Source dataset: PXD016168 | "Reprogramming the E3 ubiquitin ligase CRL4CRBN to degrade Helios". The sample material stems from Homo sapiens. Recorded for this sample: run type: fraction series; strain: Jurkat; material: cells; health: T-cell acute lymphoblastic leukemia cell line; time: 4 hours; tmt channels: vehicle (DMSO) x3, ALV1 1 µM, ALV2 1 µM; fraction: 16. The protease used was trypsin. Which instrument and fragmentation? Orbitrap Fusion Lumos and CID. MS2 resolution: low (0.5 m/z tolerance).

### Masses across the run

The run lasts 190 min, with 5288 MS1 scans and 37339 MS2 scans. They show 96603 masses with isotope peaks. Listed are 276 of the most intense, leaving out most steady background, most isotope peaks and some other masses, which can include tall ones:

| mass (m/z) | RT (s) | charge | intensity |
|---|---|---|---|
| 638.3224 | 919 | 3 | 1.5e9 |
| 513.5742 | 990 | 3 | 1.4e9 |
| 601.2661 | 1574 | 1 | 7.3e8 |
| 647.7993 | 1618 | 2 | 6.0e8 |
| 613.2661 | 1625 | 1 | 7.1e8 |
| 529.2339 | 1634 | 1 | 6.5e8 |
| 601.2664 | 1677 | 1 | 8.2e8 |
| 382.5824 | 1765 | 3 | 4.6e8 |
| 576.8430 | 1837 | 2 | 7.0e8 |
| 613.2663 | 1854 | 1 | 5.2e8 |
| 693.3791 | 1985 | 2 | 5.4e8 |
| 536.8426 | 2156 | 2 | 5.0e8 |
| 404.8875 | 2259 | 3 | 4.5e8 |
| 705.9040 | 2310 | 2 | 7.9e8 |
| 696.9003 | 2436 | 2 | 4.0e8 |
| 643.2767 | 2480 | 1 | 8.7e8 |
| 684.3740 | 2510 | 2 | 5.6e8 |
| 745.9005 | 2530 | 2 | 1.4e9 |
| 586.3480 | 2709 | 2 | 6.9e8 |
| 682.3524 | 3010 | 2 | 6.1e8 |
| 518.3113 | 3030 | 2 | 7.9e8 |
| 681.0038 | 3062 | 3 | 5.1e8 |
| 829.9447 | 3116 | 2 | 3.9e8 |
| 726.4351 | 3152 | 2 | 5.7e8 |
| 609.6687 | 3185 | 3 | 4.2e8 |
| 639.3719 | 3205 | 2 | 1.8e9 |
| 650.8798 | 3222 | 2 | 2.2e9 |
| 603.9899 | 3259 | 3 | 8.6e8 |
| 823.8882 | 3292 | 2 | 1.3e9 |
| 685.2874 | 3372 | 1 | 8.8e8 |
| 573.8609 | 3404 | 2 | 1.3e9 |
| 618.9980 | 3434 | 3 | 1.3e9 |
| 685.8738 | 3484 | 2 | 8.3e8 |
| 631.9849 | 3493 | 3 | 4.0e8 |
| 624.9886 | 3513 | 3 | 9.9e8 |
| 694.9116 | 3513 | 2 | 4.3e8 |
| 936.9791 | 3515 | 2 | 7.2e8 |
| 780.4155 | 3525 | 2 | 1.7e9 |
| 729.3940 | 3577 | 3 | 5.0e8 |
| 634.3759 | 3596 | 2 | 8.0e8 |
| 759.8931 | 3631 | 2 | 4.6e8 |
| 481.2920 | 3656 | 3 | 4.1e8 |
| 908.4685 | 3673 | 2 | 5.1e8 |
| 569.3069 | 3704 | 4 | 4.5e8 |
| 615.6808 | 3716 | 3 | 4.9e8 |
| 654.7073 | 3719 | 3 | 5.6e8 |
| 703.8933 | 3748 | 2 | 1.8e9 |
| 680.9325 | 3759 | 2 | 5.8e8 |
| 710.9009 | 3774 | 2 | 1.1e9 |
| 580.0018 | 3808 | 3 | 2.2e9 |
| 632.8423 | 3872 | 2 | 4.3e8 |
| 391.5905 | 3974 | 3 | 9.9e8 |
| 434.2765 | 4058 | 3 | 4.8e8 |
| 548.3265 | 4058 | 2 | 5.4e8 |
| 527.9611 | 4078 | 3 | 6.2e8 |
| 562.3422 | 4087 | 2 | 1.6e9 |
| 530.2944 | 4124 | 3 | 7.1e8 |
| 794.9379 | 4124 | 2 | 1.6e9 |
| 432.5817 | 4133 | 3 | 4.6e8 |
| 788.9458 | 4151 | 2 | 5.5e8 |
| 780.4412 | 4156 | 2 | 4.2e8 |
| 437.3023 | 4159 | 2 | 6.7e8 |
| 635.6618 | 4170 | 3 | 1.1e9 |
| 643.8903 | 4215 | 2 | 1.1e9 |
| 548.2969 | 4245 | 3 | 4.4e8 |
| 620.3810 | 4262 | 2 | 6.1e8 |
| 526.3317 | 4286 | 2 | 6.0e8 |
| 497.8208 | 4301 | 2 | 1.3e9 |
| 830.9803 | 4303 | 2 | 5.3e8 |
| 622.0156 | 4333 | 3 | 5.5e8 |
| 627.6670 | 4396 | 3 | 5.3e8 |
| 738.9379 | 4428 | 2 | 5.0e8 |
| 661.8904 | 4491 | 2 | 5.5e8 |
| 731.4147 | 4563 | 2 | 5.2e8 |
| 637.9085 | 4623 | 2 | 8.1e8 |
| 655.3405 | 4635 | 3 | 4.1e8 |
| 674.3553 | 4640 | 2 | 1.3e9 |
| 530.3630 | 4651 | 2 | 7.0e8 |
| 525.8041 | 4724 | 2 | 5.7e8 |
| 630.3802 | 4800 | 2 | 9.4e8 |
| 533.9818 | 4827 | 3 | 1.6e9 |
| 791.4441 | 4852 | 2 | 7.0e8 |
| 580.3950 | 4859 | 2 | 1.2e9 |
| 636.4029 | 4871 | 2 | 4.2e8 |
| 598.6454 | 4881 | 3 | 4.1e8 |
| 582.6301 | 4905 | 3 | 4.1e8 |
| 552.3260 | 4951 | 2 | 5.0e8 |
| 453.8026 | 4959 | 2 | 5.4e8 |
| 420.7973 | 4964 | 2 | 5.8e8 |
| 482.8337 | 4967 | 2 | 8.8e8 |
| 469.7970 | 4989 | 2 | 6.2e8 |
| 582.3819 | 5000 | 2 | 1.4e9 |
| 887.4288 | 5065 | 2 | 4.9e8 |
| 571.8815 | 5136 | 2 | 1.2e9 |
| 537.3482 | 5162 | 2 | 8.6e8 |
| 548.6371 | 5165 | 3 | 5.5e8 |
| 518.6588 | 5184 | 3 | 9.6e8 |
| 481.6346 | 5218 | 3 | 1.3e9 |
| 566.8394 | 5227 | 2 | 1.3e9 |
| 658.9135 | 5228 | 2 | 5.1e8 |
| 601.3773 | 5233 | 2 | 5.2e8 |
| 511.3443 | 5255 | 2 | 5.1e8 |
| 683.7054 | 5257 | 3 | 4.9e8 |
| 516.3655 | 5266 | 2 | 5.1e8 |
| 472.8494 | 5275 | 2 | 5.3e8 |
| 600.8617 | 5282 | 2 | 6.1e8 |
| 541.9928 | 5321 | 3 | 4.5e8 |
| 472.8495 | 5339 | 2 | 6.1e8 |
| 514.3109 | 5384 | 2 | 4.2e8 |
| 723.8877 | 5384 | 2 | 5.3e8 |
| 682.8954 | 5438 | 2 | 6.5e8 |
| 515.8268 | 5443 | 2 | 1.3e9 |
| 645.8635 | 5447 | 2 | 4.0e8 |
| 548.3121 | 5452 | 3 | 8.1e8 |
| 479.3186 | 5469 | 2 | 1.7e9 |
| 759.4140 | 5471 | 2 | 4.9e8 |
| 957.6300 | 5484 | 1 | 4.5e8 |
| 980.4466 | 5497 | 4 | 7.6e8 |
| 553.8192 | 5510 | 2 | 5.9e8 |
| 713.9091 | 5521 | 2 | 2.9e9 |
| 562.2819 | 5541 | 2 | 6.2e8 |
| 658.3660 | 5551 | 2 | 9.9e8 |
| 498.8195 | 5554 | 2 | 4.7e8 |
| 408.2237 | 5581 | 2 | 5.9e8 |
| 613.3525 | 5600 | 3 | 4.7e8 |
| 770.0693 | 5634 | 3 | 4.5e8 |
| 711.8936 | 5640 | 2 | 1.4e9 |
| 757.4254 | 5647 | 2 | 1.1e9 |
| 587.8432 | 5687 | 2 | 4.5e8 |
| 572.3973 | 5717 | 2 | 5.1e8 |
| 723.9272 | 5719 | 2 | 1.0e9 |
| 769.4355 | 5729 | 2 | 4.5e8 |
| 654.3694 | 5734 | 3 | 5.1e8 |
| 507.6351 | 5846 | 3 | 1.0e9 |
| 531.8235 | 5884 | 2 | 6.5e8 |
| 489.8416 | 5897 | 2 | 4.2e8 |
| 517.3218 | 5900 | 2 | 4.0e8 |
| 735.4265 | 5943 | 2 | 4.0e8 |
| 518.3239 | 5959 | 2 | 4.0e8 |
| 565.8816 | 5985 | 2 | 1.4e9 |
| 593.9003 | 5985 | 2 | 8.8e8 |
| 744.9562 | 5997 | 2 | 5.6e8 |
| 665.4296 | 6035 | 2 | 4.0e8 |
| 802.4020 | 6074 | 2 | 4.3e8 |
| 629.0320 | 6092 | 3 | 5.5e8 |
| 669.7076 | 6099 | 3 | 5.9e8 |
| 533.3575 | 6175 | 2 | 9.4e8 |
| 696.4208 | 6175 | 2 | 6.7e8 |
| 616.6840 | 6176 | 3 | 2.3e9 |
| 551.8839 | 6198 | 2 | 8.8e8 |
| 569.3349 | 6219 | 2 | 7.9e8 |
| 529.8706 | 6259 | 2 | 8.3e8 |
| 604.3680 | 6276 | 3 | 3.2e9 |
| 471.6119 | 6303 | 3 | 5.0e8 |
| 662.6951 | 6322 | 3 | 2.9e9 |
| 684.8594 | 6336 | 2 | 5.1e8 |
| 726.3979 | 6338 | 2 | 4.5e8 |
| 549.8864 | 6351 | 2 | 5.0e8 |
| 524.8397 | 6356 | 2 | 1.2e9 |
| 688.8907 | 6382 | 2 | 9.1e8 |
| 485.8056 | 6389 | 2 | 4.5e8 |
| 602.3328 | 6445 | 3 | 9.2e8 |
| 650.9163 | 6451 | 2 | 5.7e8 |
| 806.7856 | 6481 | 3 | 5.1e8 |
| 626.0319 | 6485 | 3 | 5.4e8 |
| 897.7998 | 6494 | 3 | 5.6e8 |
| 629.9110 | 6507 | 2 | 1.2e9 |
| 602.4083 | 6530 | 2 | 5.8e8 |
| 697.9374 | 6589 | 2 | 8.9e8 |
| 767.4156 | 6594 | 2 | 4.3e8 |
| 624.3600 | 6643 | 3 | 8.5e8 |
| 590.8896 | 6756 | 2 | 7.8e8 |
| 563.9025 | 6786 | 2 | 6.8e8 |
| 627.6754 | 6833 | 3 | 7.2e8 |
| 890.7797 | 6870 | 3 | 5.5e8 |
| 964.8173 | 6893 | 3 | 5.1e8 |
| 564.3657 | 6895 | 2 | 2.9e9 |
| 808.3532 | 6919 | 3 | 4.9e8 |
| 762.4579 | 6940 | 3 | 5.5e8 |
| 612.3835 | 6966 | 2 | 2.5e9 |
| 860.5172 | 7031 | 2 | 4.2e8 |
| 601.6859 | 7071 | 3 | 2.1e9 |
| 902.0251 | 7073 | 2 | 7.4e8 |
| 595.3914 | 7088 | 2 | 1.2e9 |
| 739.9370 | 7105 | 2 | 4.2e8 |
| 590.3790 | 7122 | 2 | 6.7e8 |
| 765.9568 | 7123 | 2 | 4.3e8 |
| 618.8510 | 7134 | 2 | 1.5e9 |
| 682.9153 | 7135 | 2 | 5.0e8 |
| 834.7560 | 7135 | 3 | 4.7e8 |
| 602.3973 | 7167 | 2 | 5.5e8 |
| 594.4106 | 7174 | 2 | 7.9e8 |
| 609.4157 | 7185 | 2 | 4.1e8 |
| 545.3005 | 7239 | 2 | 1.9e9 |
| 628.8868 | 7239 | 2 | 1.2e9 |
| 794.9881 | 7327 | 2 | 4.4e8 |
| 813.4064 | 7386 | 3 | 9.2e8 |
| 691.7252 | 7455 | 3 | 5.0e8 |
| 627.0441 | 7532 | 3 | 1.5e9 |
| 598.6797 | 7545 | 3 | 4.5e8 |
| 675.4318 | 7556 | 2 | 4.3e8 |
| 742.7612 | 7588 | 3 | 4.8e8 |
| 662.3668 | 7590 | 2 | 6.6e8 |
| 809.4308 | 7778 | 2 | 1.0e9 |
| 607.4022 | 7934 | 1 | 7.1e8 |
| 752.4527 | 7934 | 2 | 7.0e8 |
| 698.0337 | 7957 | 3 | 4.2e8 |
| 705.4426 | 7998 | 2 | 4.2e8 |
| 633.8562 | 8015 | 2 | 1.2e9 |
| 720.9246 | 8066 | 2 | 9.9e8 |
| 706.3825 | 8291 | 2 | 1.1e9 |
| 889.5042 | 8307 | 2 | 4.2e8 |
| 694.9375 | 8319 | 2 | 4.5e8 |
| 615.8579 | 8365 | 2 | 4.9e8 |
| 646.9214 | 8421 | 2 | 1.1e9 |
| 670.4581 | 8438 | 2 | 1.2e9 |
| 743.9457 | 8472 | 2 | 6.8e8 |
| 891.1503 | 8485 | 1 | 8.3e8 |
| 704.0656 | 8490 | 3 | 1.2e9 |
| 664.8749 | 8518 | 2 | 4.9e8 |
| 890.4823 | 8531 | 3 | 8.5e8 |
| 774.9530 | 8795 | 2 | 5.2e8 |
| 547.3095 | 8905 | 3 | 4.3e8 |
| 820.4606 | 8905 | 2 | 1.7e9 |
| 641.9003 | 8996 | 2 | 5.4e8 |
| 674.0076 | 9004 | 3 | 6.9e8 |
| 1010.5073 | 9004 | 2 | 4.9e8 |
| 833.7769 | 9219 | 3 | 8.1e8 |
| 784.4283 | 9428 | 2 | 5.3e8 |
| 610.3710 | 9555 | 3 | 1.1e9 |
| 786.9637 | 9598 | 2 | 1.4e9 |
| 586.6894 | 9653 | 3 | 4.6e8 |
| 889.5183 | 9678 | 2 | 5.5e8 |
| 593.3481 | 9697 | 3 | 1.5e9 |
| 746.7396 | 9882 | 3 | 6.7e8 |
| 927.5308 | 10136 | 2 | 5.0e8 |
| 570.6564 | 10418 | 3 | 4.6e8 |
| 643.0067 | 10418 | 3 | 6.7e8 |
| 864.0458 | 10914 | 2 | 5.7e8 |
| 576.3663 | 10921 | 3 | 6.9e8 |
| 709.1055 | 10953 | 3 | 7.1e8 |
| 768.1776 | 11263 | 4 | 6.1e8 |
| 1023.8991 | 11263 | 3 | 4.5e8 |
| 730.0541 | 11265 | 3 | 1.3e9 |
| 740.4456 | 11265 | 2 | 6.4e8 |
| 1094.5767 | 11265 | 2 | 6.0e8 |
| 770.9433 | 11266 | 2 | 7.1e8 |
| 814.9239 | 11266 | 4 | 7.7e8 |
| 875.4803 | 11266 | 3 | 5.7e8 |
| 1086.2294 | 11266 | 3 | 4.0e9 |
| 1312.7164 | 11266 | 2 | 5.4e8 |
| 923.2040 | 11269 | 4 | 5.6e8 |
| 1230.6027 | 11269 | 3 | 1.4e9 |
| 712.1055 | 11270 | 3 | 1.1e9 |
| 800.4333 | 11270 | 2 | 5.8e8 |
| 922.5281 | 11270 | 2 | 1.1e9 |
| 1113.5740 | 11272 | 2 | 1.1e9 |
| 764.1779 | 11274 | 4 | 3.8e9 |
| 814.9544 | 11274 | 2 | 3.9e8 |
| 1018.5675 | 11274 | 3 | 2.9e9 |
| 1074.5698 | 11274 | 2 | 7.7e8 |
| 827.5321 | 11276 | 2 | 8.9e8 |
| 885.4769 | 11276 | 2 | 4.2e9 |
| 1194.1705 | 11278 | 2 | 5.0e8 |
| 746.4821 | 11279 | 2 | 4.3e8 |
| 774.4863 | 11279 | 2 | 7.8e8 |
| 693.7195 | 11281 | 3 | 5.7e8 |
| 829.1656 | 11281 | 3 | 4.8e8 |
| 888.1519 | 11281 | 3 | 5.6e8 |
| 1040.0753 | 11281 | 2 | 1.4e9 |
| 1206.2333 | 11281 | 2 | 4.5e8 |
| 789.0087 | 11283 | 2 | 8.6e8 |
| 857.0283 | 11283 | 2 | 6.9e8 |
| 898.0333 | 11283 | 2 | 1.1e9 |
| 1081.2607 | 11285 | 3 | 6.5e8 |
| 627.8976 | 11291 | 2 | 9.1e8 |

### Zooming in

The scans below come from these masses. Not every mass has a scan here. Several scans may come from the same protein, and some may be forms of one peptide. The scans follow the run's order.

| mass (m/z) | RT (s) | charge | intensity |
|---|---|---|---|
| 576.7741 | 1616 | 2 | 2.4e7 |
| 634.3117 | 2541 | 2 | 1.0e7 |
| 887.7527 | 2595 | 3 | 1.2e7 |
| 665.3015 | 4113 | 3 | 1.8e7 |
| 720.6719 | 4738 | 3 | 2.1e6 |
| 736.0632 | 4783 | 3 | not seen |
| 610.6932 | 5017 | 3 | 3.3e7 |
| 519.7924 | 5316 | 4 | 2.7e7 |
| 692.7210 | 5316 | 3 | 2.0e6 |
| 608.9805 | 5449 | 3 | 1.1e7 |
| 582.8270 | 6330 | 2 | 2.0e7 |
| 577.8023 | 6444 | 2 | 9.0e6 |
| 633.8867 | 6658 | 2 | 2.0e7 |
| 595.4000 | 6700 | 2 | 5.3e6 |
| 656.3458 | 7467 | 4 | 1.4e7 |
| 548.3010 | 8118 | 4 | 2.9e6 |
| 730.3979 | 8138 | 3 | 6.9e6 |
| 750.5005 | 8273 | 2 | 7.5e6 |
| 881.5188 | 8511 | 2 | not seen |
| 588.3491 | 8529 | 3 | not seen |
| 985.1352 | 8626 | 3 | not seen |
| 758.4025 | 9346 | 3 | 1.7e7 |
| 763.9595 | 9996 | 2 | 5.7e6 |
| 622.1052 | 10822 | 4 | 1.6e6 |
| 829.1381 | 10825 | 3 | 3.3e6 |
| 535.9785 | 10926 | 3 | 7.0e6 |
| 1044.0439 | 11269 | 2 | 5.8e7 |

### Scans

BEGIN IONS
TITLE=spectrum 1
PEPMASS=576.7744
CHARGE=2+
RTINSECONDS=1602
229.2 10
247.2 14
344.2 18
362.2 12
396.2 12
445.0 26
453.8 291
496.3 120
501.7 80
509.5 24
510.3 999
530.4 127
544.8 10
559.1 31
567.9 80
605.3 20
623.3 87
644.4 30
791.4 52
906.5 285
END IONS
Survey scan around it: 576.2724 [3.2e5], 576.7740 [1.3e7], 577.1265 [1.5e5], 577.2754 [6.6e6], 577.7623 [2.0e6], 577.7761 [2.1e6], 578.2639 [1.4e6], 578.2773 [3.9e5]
What each peak is: y2-H2O (229.2), y2 (247.2), y3 (362.2), b3 (530.4), parent-H2O++ (567.9), y5-H2O (605.3), y5 (623.3), b4 (644.4), b6 (906.5)
Leading candidate: (tmt)-NSVNM(ox)DLD, probability 99%

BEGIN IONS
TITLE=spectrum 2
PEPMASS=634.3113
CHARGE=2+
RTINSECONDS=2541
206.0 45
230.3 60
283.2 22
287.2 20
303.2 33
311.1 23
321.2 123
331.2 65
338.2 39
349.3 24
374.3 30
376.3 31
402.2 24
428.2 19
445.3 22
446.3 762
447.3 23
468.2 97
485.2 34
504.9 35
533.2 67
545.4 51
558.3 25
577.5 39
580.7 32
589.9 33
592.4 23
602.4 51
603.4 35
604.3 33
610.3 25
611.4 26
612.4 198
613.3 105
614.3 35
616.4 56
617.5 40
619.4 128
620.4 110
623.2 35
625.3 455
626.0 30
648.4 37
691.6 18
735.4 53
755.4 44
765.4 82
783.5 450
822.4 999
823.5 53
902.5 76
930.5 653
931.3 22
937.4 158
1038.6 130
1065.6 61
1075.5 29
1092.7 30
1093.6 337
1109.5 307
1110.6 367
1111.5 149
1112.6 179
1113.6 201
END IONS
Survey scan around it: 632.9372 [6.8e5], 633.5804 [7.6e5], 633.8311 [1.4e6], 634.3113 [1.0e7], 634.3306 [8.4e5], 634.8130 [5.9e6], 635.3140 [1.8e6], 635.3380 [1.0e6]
What each peak is: a1 (303.2), y2-NH3 (321.2), b1 (331.2), y2 (338.2), b2-H2O (428.2), b2 (446.3), b2 isotope (447.3), y3-NH3 (468.2), y3 (485.2), b3 (533.2), b4-H2O (602.4), b4 (620.4), parent-H2O++ (625.3), y4 (648.4), y5 (735.4), a5 (755.4), b5-H2O (765.4), b5 (783.5), y6 (822.4), y6 isotope (823.5), a6 (902.5), b6 (930.5), b6 isotope (931.3), y7 (937.4), b7-H2O (1075.5), b7 (1093.6)
Leading candidate: (tmt)-TDSSYFYR, probability 99%

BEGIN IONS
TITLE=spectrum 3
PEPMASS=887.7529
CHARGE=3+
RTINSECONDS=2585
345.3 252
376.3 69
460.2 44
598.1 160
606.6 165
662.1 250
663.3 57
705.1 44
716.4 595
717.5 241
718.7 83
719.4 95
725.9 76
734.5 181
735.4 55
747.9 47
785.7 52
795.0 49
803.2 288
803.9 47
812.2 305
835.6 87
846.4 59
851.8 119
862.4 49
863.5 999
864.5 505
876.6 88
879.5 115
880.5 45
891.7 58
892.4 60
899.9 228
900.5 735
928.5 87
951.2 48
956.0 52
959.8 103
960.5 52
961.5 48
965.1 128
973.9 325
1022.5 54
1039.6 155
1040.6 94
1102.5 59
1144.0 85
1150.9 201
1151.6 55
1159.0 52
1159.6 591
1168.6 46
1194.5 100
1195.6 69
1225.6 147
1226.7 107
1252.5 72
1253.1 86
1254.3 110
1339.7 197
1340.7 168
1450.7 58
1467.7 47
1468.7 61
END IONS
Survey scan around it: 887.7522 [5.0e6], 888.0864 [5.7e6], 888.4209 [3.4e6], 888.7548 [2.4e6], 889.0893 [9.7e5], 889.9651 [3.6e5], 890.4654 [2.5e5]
What each peak is: b1 (345.3), y1 (376.3), b9++ (598.1), b10++ (662.1), y4 (716.4), y4 isotope (717.5), b11++ (718.7), b5 or y10++ (734.5), y11++ or b13-H2O++ (803.2), b13++ (812.2), b6-NH3 (846.4), y12++ (851.8), y5-NH3 (862.4), b6 (863.5), b6 isotope (864.5), y5 (879.5), y5 isotope (880.5), y13++ (899.9), b7 (960.5), b15++ (973.9), y6 (1039.6), y7-NH3 (1151.6), y18++ (1159.0), y7 (1168.6), b9 (1194.5), b9 isotope (1195.6), y8 (1225.6), y8 isotope (1226.7), y9 (1339.7), y9 isotope (1340.7), y10-NH3 (1450.7), y10 (1467.7)
Leading candidate: (tmt)-N(deam)NFGAEPPHQNGEC(cam)YPNEK(tmt), probability 70%; else (tmt)-NN(deam)FGAEPPHQNGEC(cam)YPNEK(tmt), probability 25%
The fragments leave the site open.

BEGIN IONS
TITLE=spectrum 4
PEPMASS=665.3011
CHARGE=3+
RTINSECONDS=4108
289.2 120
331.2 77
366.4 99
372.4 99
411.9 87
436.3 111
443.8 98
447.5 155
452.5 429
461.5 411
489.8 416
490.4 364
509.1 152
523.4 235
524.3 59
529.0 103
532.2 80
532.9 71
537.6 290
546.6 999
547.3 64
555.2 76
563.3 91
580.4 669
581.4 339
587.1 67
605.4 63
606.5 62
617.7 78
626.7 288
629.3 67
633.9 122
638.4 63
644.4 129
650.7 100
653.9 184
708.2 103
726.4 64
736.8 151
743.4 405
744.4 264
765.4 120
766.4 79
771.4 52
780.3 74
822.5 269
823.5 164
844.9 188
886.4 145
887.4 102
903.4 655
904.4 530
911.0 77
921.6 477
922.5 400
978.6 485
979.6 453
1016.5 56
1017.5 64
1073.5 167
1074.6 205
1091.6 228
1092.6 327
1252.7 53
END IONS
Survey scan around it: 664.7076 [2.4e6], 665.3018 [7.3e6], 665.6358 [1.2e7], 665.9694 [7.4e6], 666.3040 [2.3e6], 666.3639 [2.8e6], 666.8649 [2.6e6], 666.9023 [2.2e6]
What each peak is: y2 (289.2), y6++ (372.4), b5++ (411.9), y3 (436.3), y7++ (452.5), b6++ (461.5), b7++ (489.8), y8++ (509.1), y4 (523.4), y4 isotope (524.3), y9++ or b8-H2O++ (537.6), b8++ (546.6), y5-NH3 (563.3), y5 (580.4), y5 isotope (581.4), y10++ (587.1), b3 (605.4), b9++ (626.7), b10++ (708.2), y6-NH3 (726.4), b11++ (736.8), y6 (743.4), b4 (765.4), b5 (822.5), b5 isotope (823.5), y7-NH3 (886.4), y7-NH3 isotope (887.4), y7 (903.4), b6 (921.6), b7 (978.6), y8 (1016.5), y9 (1073.5), b8-NH3 (1074.6), b8 (1091.6)
Leading candidate: (tmt)-NNFC(cam)GVGIC(cam)YGSM(ox)NR, probability 99%

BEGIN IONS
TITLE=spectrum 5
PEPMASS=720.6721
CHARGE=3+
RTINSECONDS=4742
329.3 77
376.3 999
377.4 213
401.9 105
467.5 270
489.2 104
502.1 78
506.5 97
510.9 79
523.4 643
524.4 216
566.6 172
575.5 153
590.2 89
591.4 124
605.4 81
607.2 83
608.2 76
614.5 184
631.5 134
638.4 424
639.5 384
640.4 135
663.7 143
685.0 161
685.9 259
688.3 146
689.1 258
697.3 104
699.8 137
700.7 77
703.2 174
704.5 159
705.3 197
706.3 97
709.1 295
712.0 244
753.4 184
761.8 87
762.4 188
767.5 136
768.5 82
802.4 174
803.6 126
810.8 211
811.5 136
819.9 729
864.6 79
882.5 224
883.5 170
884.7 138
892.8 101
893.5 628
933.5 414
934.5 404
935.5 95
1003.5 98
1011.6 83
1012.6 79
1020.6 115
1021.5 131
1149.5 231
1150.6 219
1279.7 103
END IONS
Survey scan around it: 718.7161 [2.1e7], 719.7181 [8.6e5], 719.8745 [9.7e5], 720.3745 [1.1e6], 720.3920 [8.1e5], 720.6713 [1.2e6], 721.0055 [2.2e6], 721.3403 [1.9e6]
What each peak is: b1 (329.3), y1 (376.3), y1 isotope (377.4), b7++ (510.9), y2 (523.4), y2 isotope (524.4), b8++ (575.5), y8++ (614.5), y3 (638.4), b4 or b10-H2O++ (688.3), b10++ (697.3), y4 (767.5), y4 isotope (768.5), b5 (802.4), y5-H2O (864.6), y5 (882.5), b13++ (892.8), b6 (933.5), y6 (1011.6), b7 (1020.6), b8 (1149.5)
Leading candidate: (tmt)-VMNNNMSEEDEDFK(tmt), probability 99%

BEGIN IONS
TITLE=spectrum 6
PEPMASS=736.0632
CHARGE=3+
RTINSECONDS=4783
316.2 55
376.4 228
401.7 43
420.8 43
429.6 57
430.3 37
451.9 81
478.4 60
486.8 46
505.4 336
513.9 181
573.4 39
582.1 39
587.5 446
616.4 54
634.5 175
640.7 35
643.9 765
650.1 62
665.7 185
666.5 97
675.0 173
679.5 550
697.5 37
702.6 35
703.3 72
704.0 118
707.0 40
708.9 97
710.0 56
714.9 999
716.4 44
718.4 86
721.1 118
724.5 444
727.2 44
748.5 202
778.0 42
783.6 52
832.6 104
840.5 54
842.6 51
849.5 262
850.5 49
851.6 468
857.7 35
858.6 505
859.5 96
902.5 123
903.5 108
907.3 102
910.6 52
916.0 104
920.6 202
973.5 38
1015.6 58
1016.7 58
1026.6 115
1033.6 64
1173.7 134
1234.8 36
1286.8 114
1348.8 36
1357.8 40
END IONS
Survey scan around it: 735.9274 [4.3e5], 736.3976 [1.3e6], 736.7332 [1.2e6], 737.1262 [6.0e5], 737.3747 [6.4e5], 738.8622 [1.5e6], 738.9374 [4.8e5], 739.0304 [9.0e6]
What each peak is: y1 (376.4), y2 (505.4), b8++ (513.9), b9++ (587.5), y3-H2O (616.4), y3 (634.5), b10++ (643.9), y10++ (675.0), b11++ (679.5), b12-H2O++ (721.1), y4 (748.5), b13-H2O++ (778.0), y5-NH3 (832.6), b6-H2O (840.5), b14-H2O++ (842.6), y5 (849.5), y5 isotope (850.5), b14++ (851.6), b6 (858.6), b6 isotope (859.5), y6-H2O (902.5), b15++ (916.0), y6 (920.6), y7-H2O (1015.6), y7-NH3 (1016.7), b8 (1026.6), y7 (1033.6), b9 (1173.7), y9-NH3 (1234.8), b10 (1286.8), y10 (1348.8), b11 (1357.8)
Leading candidate: (tmt)-SPTQSQPAFLATNEEK(tmt), probability 99%

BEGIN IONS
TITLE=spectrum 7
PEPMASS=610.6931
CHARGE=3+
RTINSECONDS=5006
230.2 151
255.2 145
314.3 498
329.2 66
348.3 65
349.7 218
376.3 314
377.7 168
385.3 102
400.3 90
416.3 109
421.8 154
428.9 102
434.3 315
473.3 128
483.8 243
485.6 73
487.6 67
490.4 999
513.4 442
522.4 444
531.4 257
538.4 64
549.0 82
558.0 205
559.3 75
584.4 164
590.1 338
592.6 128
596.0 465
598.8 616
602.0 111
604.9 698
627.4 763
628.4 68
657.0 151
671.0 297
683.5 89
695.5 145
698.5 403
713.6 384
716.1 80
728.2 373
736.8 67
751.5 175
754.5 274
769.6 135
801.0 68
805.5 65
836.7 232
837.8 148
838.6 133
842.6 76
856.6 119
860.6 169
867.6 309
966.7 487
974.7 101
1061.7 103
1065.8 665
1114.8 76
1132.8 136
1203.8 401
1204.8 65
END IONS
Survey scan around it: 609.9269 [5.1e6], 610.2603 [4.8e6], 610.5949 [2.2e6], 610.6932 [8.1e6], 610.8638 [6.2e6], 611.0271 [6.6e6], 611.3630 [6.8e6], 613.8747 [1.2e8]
What each peak is: y3++ (314.3), b1 (329.2), y4++ (349.7), y1 (376.3), y5++ (385.3), b2 (400.3), b6-H2O++ (421.8), y6++ (428.9), y2-NH3 (473.3), y2 (490.4), b3 (513.4), b8-H2O++ (522.4), b8++ (531.4), b9-H2O++ (558.0), y8++ (559.3), parent-H2O+++ (604.9), y3 (627.4), y3 isotope (628.4), b11++ (671.0), b5-H2O (695.5), y4 (698.5), b5 (713.6), y11++ (716.1), b12++ (728.2), y12++ or y5-H2O (751.5), y5 (769.6), b6-H2O (842.6), y6 (856.6), b6 (860.6), b7 (974.7), b8 (1061.7), b9-H2O (1114.8), b9 (1132.8), b10 (1203.8), b10 isotope (1204.8)
Leading candidate: (tmt)-VALVTFNSAAHNK(tmt), probability 99%

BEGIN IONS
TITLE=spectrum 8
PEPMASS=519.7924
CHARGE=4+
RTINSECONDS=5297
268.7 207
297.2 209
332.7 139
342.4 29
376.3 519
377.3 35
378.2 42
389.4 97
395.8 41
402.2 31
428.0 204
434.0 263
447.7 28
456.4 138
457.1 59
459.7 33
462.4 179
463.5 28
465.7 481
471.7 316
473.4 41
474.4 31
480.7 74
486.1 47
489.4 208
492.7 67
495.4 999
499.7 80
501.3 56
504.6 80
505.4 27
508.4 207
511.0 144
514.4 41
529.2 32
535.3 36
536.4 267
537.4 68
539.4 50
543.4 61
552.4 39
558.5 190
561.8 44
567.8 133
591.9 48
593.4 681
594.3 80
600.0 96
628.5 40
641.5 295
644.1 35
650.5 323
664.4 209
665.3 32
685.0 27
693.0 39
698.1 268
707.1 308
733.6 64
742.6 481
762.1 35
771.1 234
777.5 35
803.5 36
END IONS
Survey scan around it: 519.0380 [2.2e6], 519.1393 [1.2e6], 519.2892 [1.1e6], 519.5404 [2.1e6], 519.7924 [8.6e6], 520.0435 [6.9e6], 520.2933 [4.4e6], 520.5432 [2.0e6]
What each peak is: y2++ (268.7), y3++ (297.2), y4++ (332.7), y1 (376.3), y1 isotope (377.3), y5++ (389.4), b10+++ (471.7), b11+++ (495.4), y2 (536.4), y2 isotope (537.4), b13+++ (567.8), y3 (593.4), y3 isotope (594.3), b8++ (600.0), b9-H2O++ (641.5), y10++ (644.1), b9++ (650.5), y4 (664.4), y4 isotope (665.3), b10-H2O++ (698.1), b10++ (707.1), b11++ (742.6), b12++ (771.1), y5 (777.5)
Leading candidate: (tmt)-YFLHTGHLTIAGC(cam)K(tmt), probability 99%

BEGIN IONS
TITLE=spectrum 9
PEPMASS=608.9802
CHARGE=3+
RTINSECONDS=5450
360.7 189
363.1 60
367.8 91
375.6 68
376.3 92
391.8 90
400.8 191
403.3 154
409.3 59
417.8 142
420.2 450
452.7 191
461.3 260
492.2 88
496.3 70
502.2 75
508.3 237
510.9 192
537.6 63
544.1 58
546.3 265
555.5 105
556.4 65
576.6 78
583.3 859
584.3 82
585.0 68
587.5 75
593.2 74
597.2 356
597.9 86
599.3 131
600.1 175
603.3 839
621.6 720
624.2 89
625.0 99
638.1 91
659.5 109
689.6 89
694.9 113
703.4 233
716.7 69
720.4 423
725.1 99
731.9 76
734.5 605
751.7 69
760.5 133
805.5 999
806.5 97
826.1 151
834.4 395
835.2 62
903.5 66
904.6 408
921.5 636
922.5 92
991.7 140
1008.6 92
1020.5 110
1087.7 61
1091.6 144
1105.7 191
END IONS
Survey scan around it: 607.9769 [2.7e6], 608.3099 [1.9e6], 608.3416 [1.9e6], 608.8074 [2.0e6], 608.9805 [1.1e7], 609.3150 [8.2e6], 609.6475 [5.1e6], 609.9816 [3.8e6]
What each peak is: y3 (363.1), y4-NH3 or b5++ (403.3), y7++ (417.8), y4 (420.2), y8++ (461.3), b7++ (496.3), b2 (508.3), y9++ (510.9), y10++ (546.3), y5 (583.3), y5 isotope (584.3), y12++ (659.5), b10++ or y6-NH3 (703.4), y6 (720.4), b11++ (731.9), b4 (734.5), b12++ (760.5), b5 (805.5), b5 isotope (806.5), b13++ (826.1), y7 (834.4), y8-H2O (903.5), b6 (904.6), y8 (921.5), y8 isotope (922.5), b7 (991.7), y9 (1020.5), b8-H2O (1087.7), y10 (1091.6), b8 (1105.7)
Leading candidate: (tmt)-YDLIAVSNHYGGMR, probability 99%

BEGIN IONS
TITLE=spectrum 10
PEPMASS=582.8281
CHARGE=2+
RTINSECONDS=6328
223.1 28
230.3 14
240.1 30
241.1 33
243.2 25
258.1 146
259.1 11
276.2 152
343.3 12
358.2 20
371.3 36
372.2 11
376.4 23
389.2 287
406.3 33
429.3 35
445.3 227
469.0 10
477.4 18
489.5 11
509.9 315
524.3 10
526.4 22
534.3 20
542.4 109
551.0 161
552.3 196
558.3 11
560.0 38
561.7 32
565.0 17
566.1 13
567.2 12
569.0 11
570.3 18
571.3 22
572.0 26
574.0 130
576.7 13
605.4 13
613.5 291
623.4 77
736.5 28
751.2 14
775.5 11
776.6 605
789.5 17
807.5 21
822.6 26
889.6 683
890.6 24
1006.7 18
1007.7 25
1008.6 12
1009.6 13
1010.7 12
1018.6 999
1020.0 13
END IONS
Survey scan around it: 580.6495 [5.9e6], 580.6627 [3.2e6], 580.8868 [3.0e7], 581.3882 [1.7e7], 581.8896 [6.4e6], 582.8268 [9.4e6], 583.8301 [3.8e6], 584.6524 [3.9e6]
What each peak is: y2-H2O (258.1), y2 (276.2), y3-H2O (371.3), y3-H2O isotope (372.2), y3 (389.2), b2 (429.3), y4-H2O (534.3), b3 (542.4), y4 (552.3), parent-H2O++ (574.0), b4 (613.5), y5 (623.4), y6 (736.5), b5 (776.6), y7 (807.5), b6 (889.6), b6 isotope (890.6), b7 (1018.6)
Leading candidate: (tmt)-QALAYLEQ, probability 99%

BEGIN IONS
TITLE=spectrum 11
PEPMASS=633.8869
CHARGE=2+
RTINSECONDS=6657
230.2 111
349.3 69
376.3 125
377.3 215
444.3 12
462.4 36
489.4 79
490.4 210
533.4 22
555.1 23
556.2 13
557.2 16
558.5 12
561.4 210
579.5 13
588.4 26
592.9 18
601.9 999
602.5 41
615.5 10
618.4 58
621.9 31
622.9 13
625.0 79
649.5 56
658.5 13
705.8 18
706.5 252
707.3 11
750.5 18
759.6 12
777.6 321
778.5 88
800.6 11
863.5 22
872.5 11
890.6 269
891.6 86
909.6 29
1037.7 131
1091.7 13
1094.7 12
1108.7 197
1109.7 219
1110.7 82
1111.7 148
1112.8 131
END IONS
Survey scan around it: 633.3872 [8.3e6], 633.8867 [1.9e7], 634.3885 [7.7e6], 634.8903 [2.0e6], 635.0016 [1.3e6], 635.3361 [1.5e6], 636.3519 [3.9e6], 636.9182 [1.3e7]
What each peak is: a1 (349.3), y1 (376.3), b1 (377.3), a2 (462.4), y2 (489.4), b2 (490.4), a3 (533.4), b3 (561.4), b4 (618.4), parent-H2O++ (625.0), y3 (649.5), y4 (706.5), y4 isotope (707.3), y5 (777.6), b5 (778.5), a6 (863.5), y6 (890.6), b6 (891.6)
Leading candidate: (tmt)-FLAGC(cam)LK(tmt), probability 99%

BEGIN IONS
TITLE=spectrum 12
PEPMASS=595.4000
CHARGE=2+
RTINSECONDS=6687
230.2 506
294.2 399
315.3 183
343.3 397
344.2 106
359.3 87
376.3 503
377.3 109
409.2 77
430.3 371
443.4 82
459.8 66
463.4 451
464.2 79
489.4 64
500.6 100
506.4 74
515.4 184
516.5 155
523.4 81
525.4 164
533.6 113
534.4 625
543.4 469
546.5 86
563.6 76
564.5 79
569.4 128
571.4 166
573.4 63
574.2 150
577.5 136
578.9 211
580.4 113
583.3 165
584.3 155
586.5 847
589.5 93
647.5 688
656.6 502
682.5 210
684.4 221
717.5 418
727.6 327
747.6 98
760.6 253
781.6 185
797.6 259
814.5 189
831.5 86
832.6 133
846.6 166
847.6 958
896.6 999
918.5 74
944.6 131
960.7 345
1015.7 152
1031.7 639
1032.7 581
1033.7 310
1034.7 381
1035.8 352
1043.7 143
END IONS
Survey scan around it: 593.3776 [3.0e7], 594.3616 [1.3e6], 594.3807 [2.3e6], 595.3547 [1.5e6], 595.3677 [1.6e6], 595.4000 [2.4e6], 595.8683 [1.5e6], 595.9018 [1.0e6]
What each peak is: a1 (315.3), b1 (343.3), y1-NH3 (359.3), y1 (376.3), y1 isotope (377.3), b2 (430.3), y2 (463.4), y2 isotope (464.2), a3 (515.4), b3-H2O (525.4), y3 (534.4), b3 (543.4), parent-H2O++ (586.5), y4 (647.5), b4 (656.6), b5 (727.6), y5 (760.6), b6 (814.5), y6 (847.6)
Leading candidate: (tmt)-LSILASK(tmt), probability 99%

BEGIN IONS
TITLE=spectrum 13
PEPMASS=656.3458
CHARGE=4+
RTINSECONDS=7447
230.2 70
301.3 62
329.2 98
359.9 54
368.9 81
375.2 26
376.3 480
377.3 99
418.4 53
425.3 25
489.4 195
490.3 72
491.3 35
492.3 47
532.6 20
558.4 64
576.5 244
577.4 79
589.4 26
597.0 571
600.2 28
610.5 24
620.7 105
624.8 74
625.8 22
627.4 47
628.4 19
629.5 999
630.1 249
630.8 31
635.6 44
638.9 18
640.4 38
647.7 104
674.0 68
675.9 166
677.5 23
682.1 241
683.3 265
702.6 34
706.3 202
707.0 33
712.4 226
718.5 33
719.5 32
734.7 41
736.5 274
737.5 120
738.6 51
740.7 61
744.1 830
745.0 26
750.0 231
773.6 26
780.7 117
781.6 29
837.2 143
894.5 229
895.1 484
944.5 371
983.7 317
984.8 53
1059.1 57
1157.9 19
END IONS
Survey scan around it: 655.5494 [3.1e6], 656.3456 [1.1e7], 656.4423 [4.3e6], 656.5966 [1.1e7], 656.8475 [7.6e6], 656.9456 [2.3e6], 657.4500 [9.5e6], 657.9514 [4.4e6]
What each peak is: y4++ (368.9), y1 (376.3), y1 isotope (377.3), y5++ (418.4), y2 (489.4), y2 isotope (490.3), y3 (576.5), y3 isotope (577.4), b14+++ (597.0), b15+++ or y9++ (630.1), y15+++ (647.7), b4 or b16+++ (683.3), b17+++ (712.4), y4-H2O (718.5), y4 (736.5), y4 isotope (737.5), b18+++ (750.0), b12++ (780.7), b13++ (837.2), b14++ (894.5), b15++ (944.5)
Leading candidate: (tmt)-SHNDEHSDVLPVLDVC(cam)SLK(tmt), probability 99%

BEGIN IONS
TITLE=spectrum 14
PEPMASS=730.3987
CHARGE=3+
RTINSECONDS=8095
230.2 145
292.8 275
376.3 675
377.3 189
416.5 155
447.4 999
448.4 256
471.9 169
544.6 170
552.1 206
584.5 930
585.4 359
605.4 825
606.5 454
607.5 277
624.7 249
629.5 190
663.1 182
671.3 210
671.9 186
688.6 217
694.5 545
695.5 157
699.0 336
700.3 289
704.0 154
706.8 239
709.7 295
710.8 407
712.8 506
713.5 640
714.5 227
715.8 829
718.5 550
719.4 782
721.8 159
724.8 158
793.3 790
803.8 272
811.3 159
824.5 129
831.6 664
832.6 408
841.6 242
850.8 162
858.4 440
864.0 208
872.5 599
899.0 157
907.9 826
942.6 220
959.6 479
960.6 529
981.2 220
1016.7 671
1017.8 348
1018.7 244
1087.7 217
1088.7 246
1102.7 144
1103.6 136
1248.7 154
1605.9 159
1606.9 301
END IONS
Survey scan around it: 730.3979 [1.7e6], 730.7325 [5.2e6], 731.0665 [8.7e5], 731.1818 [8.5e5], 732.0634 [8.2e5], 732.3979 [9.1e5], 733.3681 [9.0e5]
What each peak is: y3++ (292.8), y1 (376.3), b5++ (416.5), y2 (447.4), y2 isotope (448.4), y6++ (471.9), b7++ (544.6), y7++ (552.1), y3 (584.5), y3 isotope (585.4), b3 (605.4), b8++ (624.7), y4 (713.5), y4 isotope (714.5), b4 (718.5), parent-H2O+++ (724.8), y11++ (793.3), b11++ (803.8), y5-NH3 (824.5), b5 (831.6), b5 isotope (832.6), y5 (841.6), y12++ (850.8), b13++ (907.9), y6 (942.6), b6 (959.6), b7 (1087.7), y7 (1102.7), b11 (1605.9)
Leading candidate: (tmt)-FIDLLQQC(cam)TQEHAK(tmt), probability 99%

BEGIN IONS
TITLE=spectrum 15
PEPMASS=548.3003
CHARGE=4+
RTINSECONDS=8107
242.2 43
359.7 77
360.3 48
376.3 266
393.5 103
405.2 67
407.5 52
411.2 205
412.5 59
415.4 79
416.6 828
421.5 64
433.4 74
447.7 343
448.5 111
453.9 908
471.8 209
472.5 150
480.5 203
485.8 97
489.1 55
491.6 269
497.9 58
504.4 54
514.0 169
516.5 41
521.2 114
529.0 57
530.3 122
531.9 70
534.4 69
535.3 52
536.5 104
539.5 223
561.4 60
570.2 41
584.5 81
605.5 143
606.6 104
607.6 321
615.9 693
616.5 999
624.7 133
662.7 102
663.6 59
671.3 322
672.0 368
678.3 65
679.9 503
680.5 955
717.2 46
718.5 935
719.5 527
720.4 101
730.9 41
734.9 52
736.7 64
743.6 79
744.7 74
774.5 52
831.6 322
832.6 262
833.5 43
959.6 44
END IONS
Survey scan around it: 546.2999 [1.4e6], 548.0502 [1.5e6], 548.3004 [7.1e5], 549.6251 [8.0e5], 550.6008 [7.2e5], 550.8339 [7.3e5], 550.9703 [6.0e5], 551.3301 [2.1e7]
What each peak is: y1 (376.3), y8+++ (411.2), y9+++ (453.9), b6++ (480.5), y10+++ (491.6), y3 (584.5), b3 (605.5), y8++ (615.9), b8++ (624.7), y9++ (679.9), b4 (718.5), b4 isotope (719.5), b5 (831.6), b6 (959.6)
Leading candidate: (tmt)-FIDLLQQC(cam)TQEHAK(tmt) selected as M+1, probability 99%

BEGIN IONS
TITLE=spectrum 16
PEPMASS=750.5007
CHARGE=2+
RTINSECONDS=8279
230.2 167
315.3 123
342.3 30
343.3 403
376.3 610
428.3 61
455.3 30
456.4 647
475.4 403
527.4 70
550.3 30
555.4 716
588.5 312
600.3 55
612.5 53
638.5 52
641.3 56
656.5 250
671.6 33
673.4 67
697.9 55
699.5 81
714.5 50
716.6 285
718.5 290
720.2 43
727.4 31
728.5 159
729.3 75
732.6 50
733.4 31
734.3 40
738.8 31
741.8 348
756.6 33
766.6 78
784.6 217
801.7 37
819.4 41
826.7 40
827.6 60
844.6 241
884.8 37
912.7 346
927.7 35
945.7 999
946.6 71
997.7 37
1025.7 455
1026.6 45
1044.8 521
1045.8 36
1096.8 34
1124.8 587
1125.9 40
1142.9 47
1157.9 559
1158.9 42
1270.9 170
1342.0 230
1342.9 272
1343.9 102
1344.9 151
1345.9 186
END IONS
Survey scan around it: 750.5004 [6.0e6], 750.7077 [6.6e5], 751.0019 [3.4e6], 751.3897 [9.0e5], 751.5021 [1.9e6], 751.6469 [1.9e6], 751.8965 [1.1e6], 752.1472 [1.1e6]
What each peak is: a1 (315.3), b1 (343.3), y1 (376.3), a2 (428.3), b2 (456.4), y2 (475.4), a3 (527.4), b3 (555.4), y3 (588.5), b4-H2O (638.5), b4 (656.5), y4-NH3 (699.5), y4 (716.6), parent-H2O++ (741.8), a5 (756.6), b5-H2O (766.6), b5 (784.6), y5-H2O (826.7), y5-NH3 (827.6), y5 (844.6), b6 (912.7), y6-H2O (927.7), y6 (945.7), y6 isotope (946.6), a7 (997.7), b7 (1025.7), b7 isotope (1026.6), y7 (1044.8), y7 isotope (1045.8), a8 (1096.8), b8 (1124.8), b8 isotope (1125.9), y8 (1157.9), y8 isotope (1158.9)
Leading candidate: (tmt)-LLVTQQLVK(tmt), probability 99%

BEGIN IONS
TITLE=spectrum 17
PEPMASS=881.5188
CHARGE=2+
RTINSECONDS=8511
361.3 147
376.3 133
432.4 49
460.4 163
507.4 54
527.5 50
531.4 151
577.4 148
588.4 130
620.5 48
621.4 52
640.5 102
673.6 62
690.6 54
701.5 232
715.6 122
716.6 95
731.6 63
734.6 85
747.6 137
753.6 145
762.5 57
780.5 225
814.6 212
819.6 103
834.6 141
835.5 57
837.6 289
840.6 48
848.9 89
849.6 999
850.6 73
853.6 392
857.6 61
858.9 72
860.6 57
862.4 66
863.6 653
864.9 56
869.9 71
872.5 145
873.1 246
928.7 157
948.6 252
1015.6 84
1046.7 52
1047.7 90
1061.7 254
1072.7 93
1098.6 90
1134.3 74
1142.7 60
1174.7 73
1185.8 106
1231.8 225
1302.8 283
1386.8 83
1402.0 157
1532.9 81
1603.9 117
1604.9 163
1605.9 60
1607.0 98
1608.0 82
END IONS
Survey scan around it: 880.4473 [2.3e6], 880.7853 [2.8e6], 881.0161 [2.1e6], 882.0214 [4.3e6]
What each peak is: b1 (361.3), y1 (376.3), a2 (432.4), b2 (460.4), b3 (531.4), y3 (577.4), b4 (588.4), y4 (690.6), b5 (701.5), y5 (747.6), b6 (814.6), y6 (834.6), y6 isotope (835.5), parent-H2O++ (872.5), b7 (928.7), y7 (948.6), b8 (1015.6), y8 (1061.7), b9 (1072.7), y9 (1174.7), b10 (1185.8), y10 (1231.8), y11 (1302.8), b12 (1386.8), y12 (1402.0)
Leading candidate: (tmt)-MVAGLLNSGISNK(tmt), probability 99%

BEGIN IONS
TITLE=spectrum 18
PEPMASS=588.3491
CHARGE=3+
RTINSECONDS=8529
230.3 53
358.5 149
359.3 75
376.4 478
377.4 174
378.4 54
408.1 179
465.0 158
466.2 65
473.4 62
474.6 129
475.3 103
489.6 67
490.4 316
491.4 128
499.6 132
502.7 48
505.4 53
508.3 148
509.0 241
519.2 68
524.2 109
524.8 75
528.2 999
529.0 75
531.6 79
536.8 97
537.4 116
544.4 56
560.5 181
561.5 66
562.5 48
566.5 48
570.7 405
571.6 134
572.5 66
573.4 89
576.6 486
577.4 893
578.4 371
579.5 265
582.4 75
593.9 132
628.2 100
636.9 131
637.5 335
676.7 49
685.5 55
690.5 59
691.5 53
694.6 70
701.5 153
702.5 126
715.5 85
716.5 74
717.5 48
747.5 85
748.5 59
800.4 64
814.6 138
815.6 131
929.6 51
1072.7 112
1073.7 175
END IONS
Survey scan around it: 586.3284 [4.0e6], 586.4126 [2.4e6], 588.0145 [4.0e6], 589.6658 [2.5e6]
What each peak is: y1 (376.4), y1 isotope (377.4), b6++ (408.1), b7++ (465.0), y2-NH3 (473.4), y2 (490.4), y2 isotope (491.4), b8-H2O++ (499.6), b8++ (508.3), b9-H2O++ (528.2), b9++ (536.8), y3-NH3 or a4 (560.5), y3 (577.4), y3 isotope (578.4), b11++ (636.9), y4 (690.5), b5 or y12++ (701.5), y5 (747.5), b6 (814.6), b9 (1072.7)
Leading candidate: (tmt)-MVAGLLNSGISNK(tmt) selected as M+1, probability 98%

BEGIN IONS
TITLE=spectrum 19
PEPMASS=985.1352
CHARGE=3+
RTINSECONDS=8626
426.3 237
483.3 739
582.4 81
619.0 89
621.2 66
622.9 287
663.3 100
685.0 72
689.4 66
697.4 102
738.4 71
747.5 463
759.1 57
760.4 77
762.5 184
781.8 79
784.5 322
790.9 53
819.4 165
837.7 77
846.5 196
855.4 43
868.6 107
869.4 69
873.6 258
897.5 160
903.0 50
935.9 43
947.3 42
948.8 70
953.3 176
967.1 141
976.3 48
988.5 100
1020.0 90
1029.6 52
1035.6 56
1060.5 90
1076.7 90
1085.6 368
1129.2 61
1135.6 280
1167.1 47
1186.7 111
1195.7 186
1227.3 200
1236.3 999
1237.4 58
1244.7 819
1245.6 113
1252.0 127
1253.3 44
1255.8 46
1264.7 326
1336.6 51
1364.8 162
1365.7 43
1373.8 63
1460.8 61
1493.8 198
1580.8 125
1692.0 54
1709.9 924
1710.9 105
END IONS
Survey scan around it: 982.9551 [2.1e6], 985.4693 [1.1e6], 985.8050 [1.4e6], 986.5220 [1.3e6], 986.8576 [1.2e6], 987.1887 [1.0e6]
What each peak is: y4 (426.3), y5 (483.3), y6 (582.4), b10++ (619.0), y12++ (622.9), b5 (689.4), y7 (697.4), b12++ (747.5), b6 (760.4), b13-H2O++ (781.8), y8 (784.5), b13++ (790.9), b14-H2O++ (846.5), b7 (873.6), y9 (897.5), b8 (988.5), b17-H2O++ (1020.0), y10 (1060.5), b18-H2O++ (1076.7), b18++ (1085.6), b19++ (1129.2), b9 (1135.6), b20++ (1186.7), b21-H2O++ (1227.3), b21++ (1236.3), y12 (1244.7), y12 isotope (1245.6), b22++ (1264.7), b11 (1364.8), b11 isotope (1365.7), y13 (1373.8), y14 (1460.8), b12 (1493.8), b13 (1580.8), b14 (1709.9), b14 isotope (1710.9)
Leading candidate: (tmt)-ASGEDALDFTQESEPSYISDVGPPGR, probability 99%

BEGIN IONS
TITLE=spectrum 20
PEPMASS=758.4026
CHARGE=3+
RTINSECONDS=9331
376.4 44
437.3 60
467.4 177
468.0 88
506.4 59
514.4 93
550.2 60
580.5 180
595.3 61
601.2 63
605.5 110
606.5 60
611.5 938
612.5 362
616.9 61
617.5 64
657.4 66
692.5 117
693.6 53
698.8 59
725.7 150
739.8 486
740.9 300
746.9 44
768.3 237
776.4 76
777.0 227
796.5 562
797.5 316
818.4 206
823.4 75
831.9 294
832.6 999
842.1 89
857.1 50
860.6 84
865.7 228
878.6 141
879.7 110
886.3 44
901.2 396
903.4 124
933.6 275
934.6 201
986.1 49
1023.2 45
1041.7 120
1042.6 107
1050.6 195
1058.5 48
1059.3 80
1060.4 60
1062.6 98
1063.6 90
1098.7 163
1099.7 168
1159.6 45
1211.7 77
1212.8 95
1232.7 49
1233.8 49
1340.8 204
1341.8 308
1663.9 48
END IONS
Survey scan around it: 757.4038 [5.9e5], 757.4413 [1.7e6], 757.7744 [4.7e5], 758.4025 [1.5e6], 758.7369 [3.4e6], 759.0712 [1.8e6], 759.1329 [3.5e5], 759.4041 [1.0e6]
What each peak is: y8++ (467.4), b2 (506.4), y4 (514.4), b3 (605.5), y5 (611.5), y5 isotope (612.5), y11++ (616.9), b4 (692.5), b4 isotope (693.6), b10++ (739.8), b11++ (768.3), y7 (796.5), y7 isotope (797.5), b12++ (831.9), b5-H2O (860.6), b5 (878.6), y8 (933.6), y8 isotope (934.6), y9 (1062.6), b7 (1098.7), b8 (1211.7), y11 (1232.7), b9 (1340.8)
Leading candidate: (tmt)-YLVSWYGLEHGQPPIER, probability 99%

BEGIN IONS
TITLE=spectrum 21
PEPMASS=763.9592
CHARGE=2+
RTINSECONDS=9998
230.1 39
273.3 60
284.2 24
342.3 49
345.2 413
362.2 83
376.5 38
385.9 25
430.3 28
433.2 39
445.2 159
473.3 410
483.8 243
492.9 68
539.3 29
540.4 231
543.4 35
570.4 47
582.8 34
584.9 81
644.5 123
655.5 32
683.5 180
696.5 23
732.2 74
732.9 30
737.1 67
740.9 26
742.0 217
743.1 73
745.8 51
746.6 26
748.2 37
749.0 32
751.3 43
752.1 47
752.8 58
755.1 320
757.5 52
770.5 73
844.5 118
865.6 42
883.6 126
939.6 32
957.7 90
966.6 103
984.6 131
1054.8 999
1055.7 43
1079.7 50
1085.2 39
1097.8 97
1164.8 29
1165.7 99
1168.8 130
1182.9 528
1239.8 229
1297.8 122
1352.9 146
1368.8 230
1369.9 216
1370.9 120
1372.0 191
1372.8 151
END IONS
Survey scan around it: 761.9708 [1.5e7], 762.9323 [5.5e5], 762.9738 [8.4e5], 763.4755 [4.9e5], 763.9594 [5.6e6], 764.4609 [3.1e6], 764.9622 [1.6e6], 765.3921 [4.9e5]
What each peak is: y3-NH3 (342.3), b1 (345.2), y4 (430.3), a2 (445.2), b2 (473.3), y5 (543.4), b3 (570.4), y6 (644.5), a4 (655.5), b4 (683.5), parent-H2O++ (755.1), y7 (757.5), b5 (770.5), y8 (844.5), b6-H2O (865.6), b6 (883.6), y9-H2O (939.6), y9 (957.7), b7-H2O (966.6), b7 (984.6), y10 (1054.8), y10 isotope (1055.7), b8-H2O (1079.7), b8 (1097.8), y11-H2O (1164.8), y11-NH3 (1165.7), b9 (1168.8), y11 (1182.9), b10 (1239.8), b11 (1352.9)
Leading candidate: (tmt)-DQPLSLTLAALR, probability 99%

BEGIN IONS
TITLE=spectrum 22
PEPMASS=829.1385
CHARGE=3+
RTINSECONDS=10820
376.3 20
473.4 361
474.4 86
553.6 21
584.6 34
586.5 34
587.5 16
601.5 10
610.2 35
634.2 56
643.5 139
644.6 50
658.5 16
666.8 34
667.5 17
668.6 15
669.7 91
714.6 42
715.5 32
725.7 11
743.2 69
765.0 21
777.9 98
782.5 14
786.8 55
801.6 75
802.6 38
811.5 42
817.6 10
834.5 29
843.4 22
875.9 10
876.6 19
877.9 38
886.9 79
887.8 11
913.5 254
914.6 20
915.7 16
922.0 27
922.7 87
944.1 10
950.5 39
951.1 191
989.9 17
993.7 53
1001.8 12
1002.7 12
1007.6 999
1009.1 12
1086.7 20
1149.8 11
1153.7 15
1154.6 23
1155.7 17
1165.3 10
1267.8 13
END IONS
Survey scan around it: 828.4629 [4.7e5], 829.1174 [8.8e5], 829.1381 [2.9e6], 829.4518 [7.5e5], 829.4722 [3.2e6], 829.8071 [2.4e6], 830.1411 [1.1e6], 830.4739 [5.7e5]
What each peak is: y2 (473.4), y2 isotope (474.4), b9++ (584.6), y3 (586.5), y3 isotope (587.5), b10++ (634.2), y4 (643.5), y4 isotope (644.6), b11++ (669.7), y5 (714.6), b12++ (743.2), b13-H2O++ or b13-NH3++ (777.9), y6 (801.6), y6 isotope (802.6), b16++ (922.0)
Leading candidate: (tmt)-NNPLYHAGAVAFSISAGIPK(tmt), probability 99%

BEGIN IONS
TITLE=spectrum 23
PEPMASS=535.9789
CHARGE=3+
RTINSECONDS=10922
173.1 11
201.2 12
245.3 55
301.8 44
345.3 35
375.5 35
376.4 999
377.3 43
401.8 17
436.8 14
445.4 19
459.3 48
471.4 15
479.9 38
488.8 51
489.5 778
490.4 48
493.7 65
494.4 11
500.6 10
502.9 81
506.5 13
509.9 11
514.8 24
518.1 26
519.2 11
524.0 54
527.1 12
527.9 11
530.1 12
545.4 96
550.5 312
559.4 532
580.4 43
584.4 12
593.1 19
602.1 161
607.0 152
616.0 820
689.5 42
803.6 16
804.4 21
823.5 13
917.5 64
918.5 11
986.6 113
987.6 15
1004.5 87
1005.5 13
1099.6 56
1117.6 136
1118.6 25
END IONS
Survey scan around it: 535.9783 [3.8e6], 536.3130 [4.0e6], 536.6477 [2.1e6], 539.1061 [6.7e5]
What each peak is: y2++ (245.3), y3++ (301.8), y4++ (345.3), y1 (376.4), y1 isotope (377.3), b8++ (459.3), y2 (489.5), y2 isotope (490.4), b9-H2O++ (493.7), b9++ (502.9), b10-H2O++ (550.5), b10++ (559.4), b11-H2O++ (607.0), b11++ (616.0), y4 (689.5), b7 (804.4), b8 (917.5), b8 isotope (918.5), b9-H2O (986.6), b9-H2O isotope (987.6), b9 (1004.5), b9 isotope (1005.5), b10-H2O (1099.6), b10 (1117.6), b10 isotope (1118.6)
Leading candidate: ADVFHAYLSLLK(tmt), probability 99%

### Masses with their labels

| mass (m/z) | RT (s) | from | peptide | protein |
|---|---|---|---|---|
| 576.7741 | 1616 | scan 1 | (tmt)-NSVNM(ox)DLD | HSPH1 |
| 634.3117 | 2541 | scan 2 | (tmt)-TDSSYFYR | PRR14L |
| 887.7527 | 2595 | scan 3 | (tmt)-N(deam)NFGAEPPHQNGEC(cam)YPNEK(tmt) (site uncertain) | HSPH1 |
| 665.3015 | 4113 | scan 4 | (tmt)-NNFC(cam)GVGIC(cam)YGSM(ox)NR | TRIM25 |
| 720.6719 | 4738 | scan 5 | (tmt)-VMNNNMSEEDEDFK(tmt) | USP11 |
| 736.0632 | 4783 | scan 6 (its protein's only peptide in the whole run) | (tmt)-SPTQSQPAFLATNEEK(tmt) | CCDC14 (rests on one peptide) |
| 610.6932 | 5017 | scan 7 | (tmt)-VALVTFNSAAHNK(tmt) | CAND1 |
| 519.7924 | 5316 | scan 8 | (tmt)-YFLHTGHLTIAGC(cam)K(tmt) | CARS1 |
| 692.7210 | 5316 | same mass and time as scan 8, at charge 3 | (tmt)-YFLHTGHLTIAGC(cam)K(tmt) | CARS1 |
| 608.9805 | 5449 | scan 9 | (tmt)-YDLIAVSNHYGGMR | USP11 |
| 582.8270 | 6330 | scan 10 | (tmt)-QALAYLEQ | NUP93 |
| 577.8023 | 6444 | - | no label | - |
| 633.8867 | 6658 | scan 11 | (tmt)-FLAGC(cam)LK(tmt) | SASS6 |
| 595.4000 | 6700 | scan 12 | (tmt)-LSILASK(tmt) | PRR14L |
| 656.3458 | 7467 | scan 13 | (tmt)-SHNDEHSDVLPVLDVC(cam)SLK(tmt) | UBR5 |
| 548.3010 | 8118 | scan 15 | (tmt)-FIDLLQQC(cam)TQEHAK(tmt) selected as M+1 | SASS6 |
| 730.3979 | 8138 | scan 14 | (tmt)-FIDLLQQC(cam)TQEHAK(tmt) | SASS6 |
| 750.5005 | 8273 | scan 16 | (tmt)-LLVTQQLVK(tmt) | CAND1 |
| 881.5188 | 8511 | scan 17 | (tmt)-MVAGLLNSGISNK(tmt) | PRR14L |
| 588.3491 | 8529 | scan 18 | (tmt)-MVAGLLNSGISNK(tmt) selected as M+1 | PRR14L |
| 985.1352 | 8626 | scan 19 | (tmt)-ASGEDALDFTQESEPSYISDVGPPGR | NUP93 |
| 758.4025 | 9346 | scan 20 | (tmt)-YLVSWYGLEHGQPPIER | USP11 |
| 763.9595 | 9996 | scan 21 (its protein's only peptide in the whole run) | (tmt)-DQPLSLTLAALR | TATDN2 (rests on one peptide) |
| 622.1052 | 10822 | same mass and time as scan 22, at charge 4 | (tmt)-NNPLYHAGAVAFSISAGIPK(tmt) | UBR5 |
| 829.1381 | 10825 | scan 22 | (tmt)-NNPLYHAGAVAFSISAGIPK(tmt) | UBR5 |
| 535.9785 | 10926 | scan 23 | ADVFHAYLSLLK(tmt) | CAND1 |
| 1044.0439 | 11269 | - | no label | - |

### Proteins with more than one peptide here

- Scans 1 and 3: 2 peptides of Heat shock protein 105 kDa (HSPH1, Q92598). These scans cover residues 832-858 of its 858 residues.
- Scans 2, 12, 17 and 18: 3 peptides of Protein PRR14L (PRR14L, Q5THK1). These scans cover residues 377-384, 876-888 and 1619-1625 of its 2151 residues.
- Scans 5, 9 and 20: 3 peptides of Ubiquitin carboxyl-terminal hydrolase 11 (USP11, P51784). These scans cover residues 165-181, 290-303 and 872-885 of its 963 residues.
- Scans 7, 16 and 23: 3 peptides of Cullin-associated NEDD8-dissociated protein 1 (CAND1, Q86VP6). These scans cover residues 392-403, 540-548 and 1025-1037 of its 1230 residues.
- Scans 10 and 19: 2 peptides of Nuclear pore complex protein Nup93 (NUP93, Q8N1F7). These scans cover residues 150-175 and 257-264 of its 819 residues.
- Scans 11, 14 and 15: 2 peptides of Spindle assembly abnormal protein 6 homolog (SASS6, Q6UVJ0). These scans cover residues 87-100 and 152-158 of its 657 residues.
- Scans 13 and 22: 2 peptides of E3 ubiquitin-protein ligase UBR5 (UBR5, O95071). These scans cover residues 538-557 and 1927-1945 of its 2799 residues.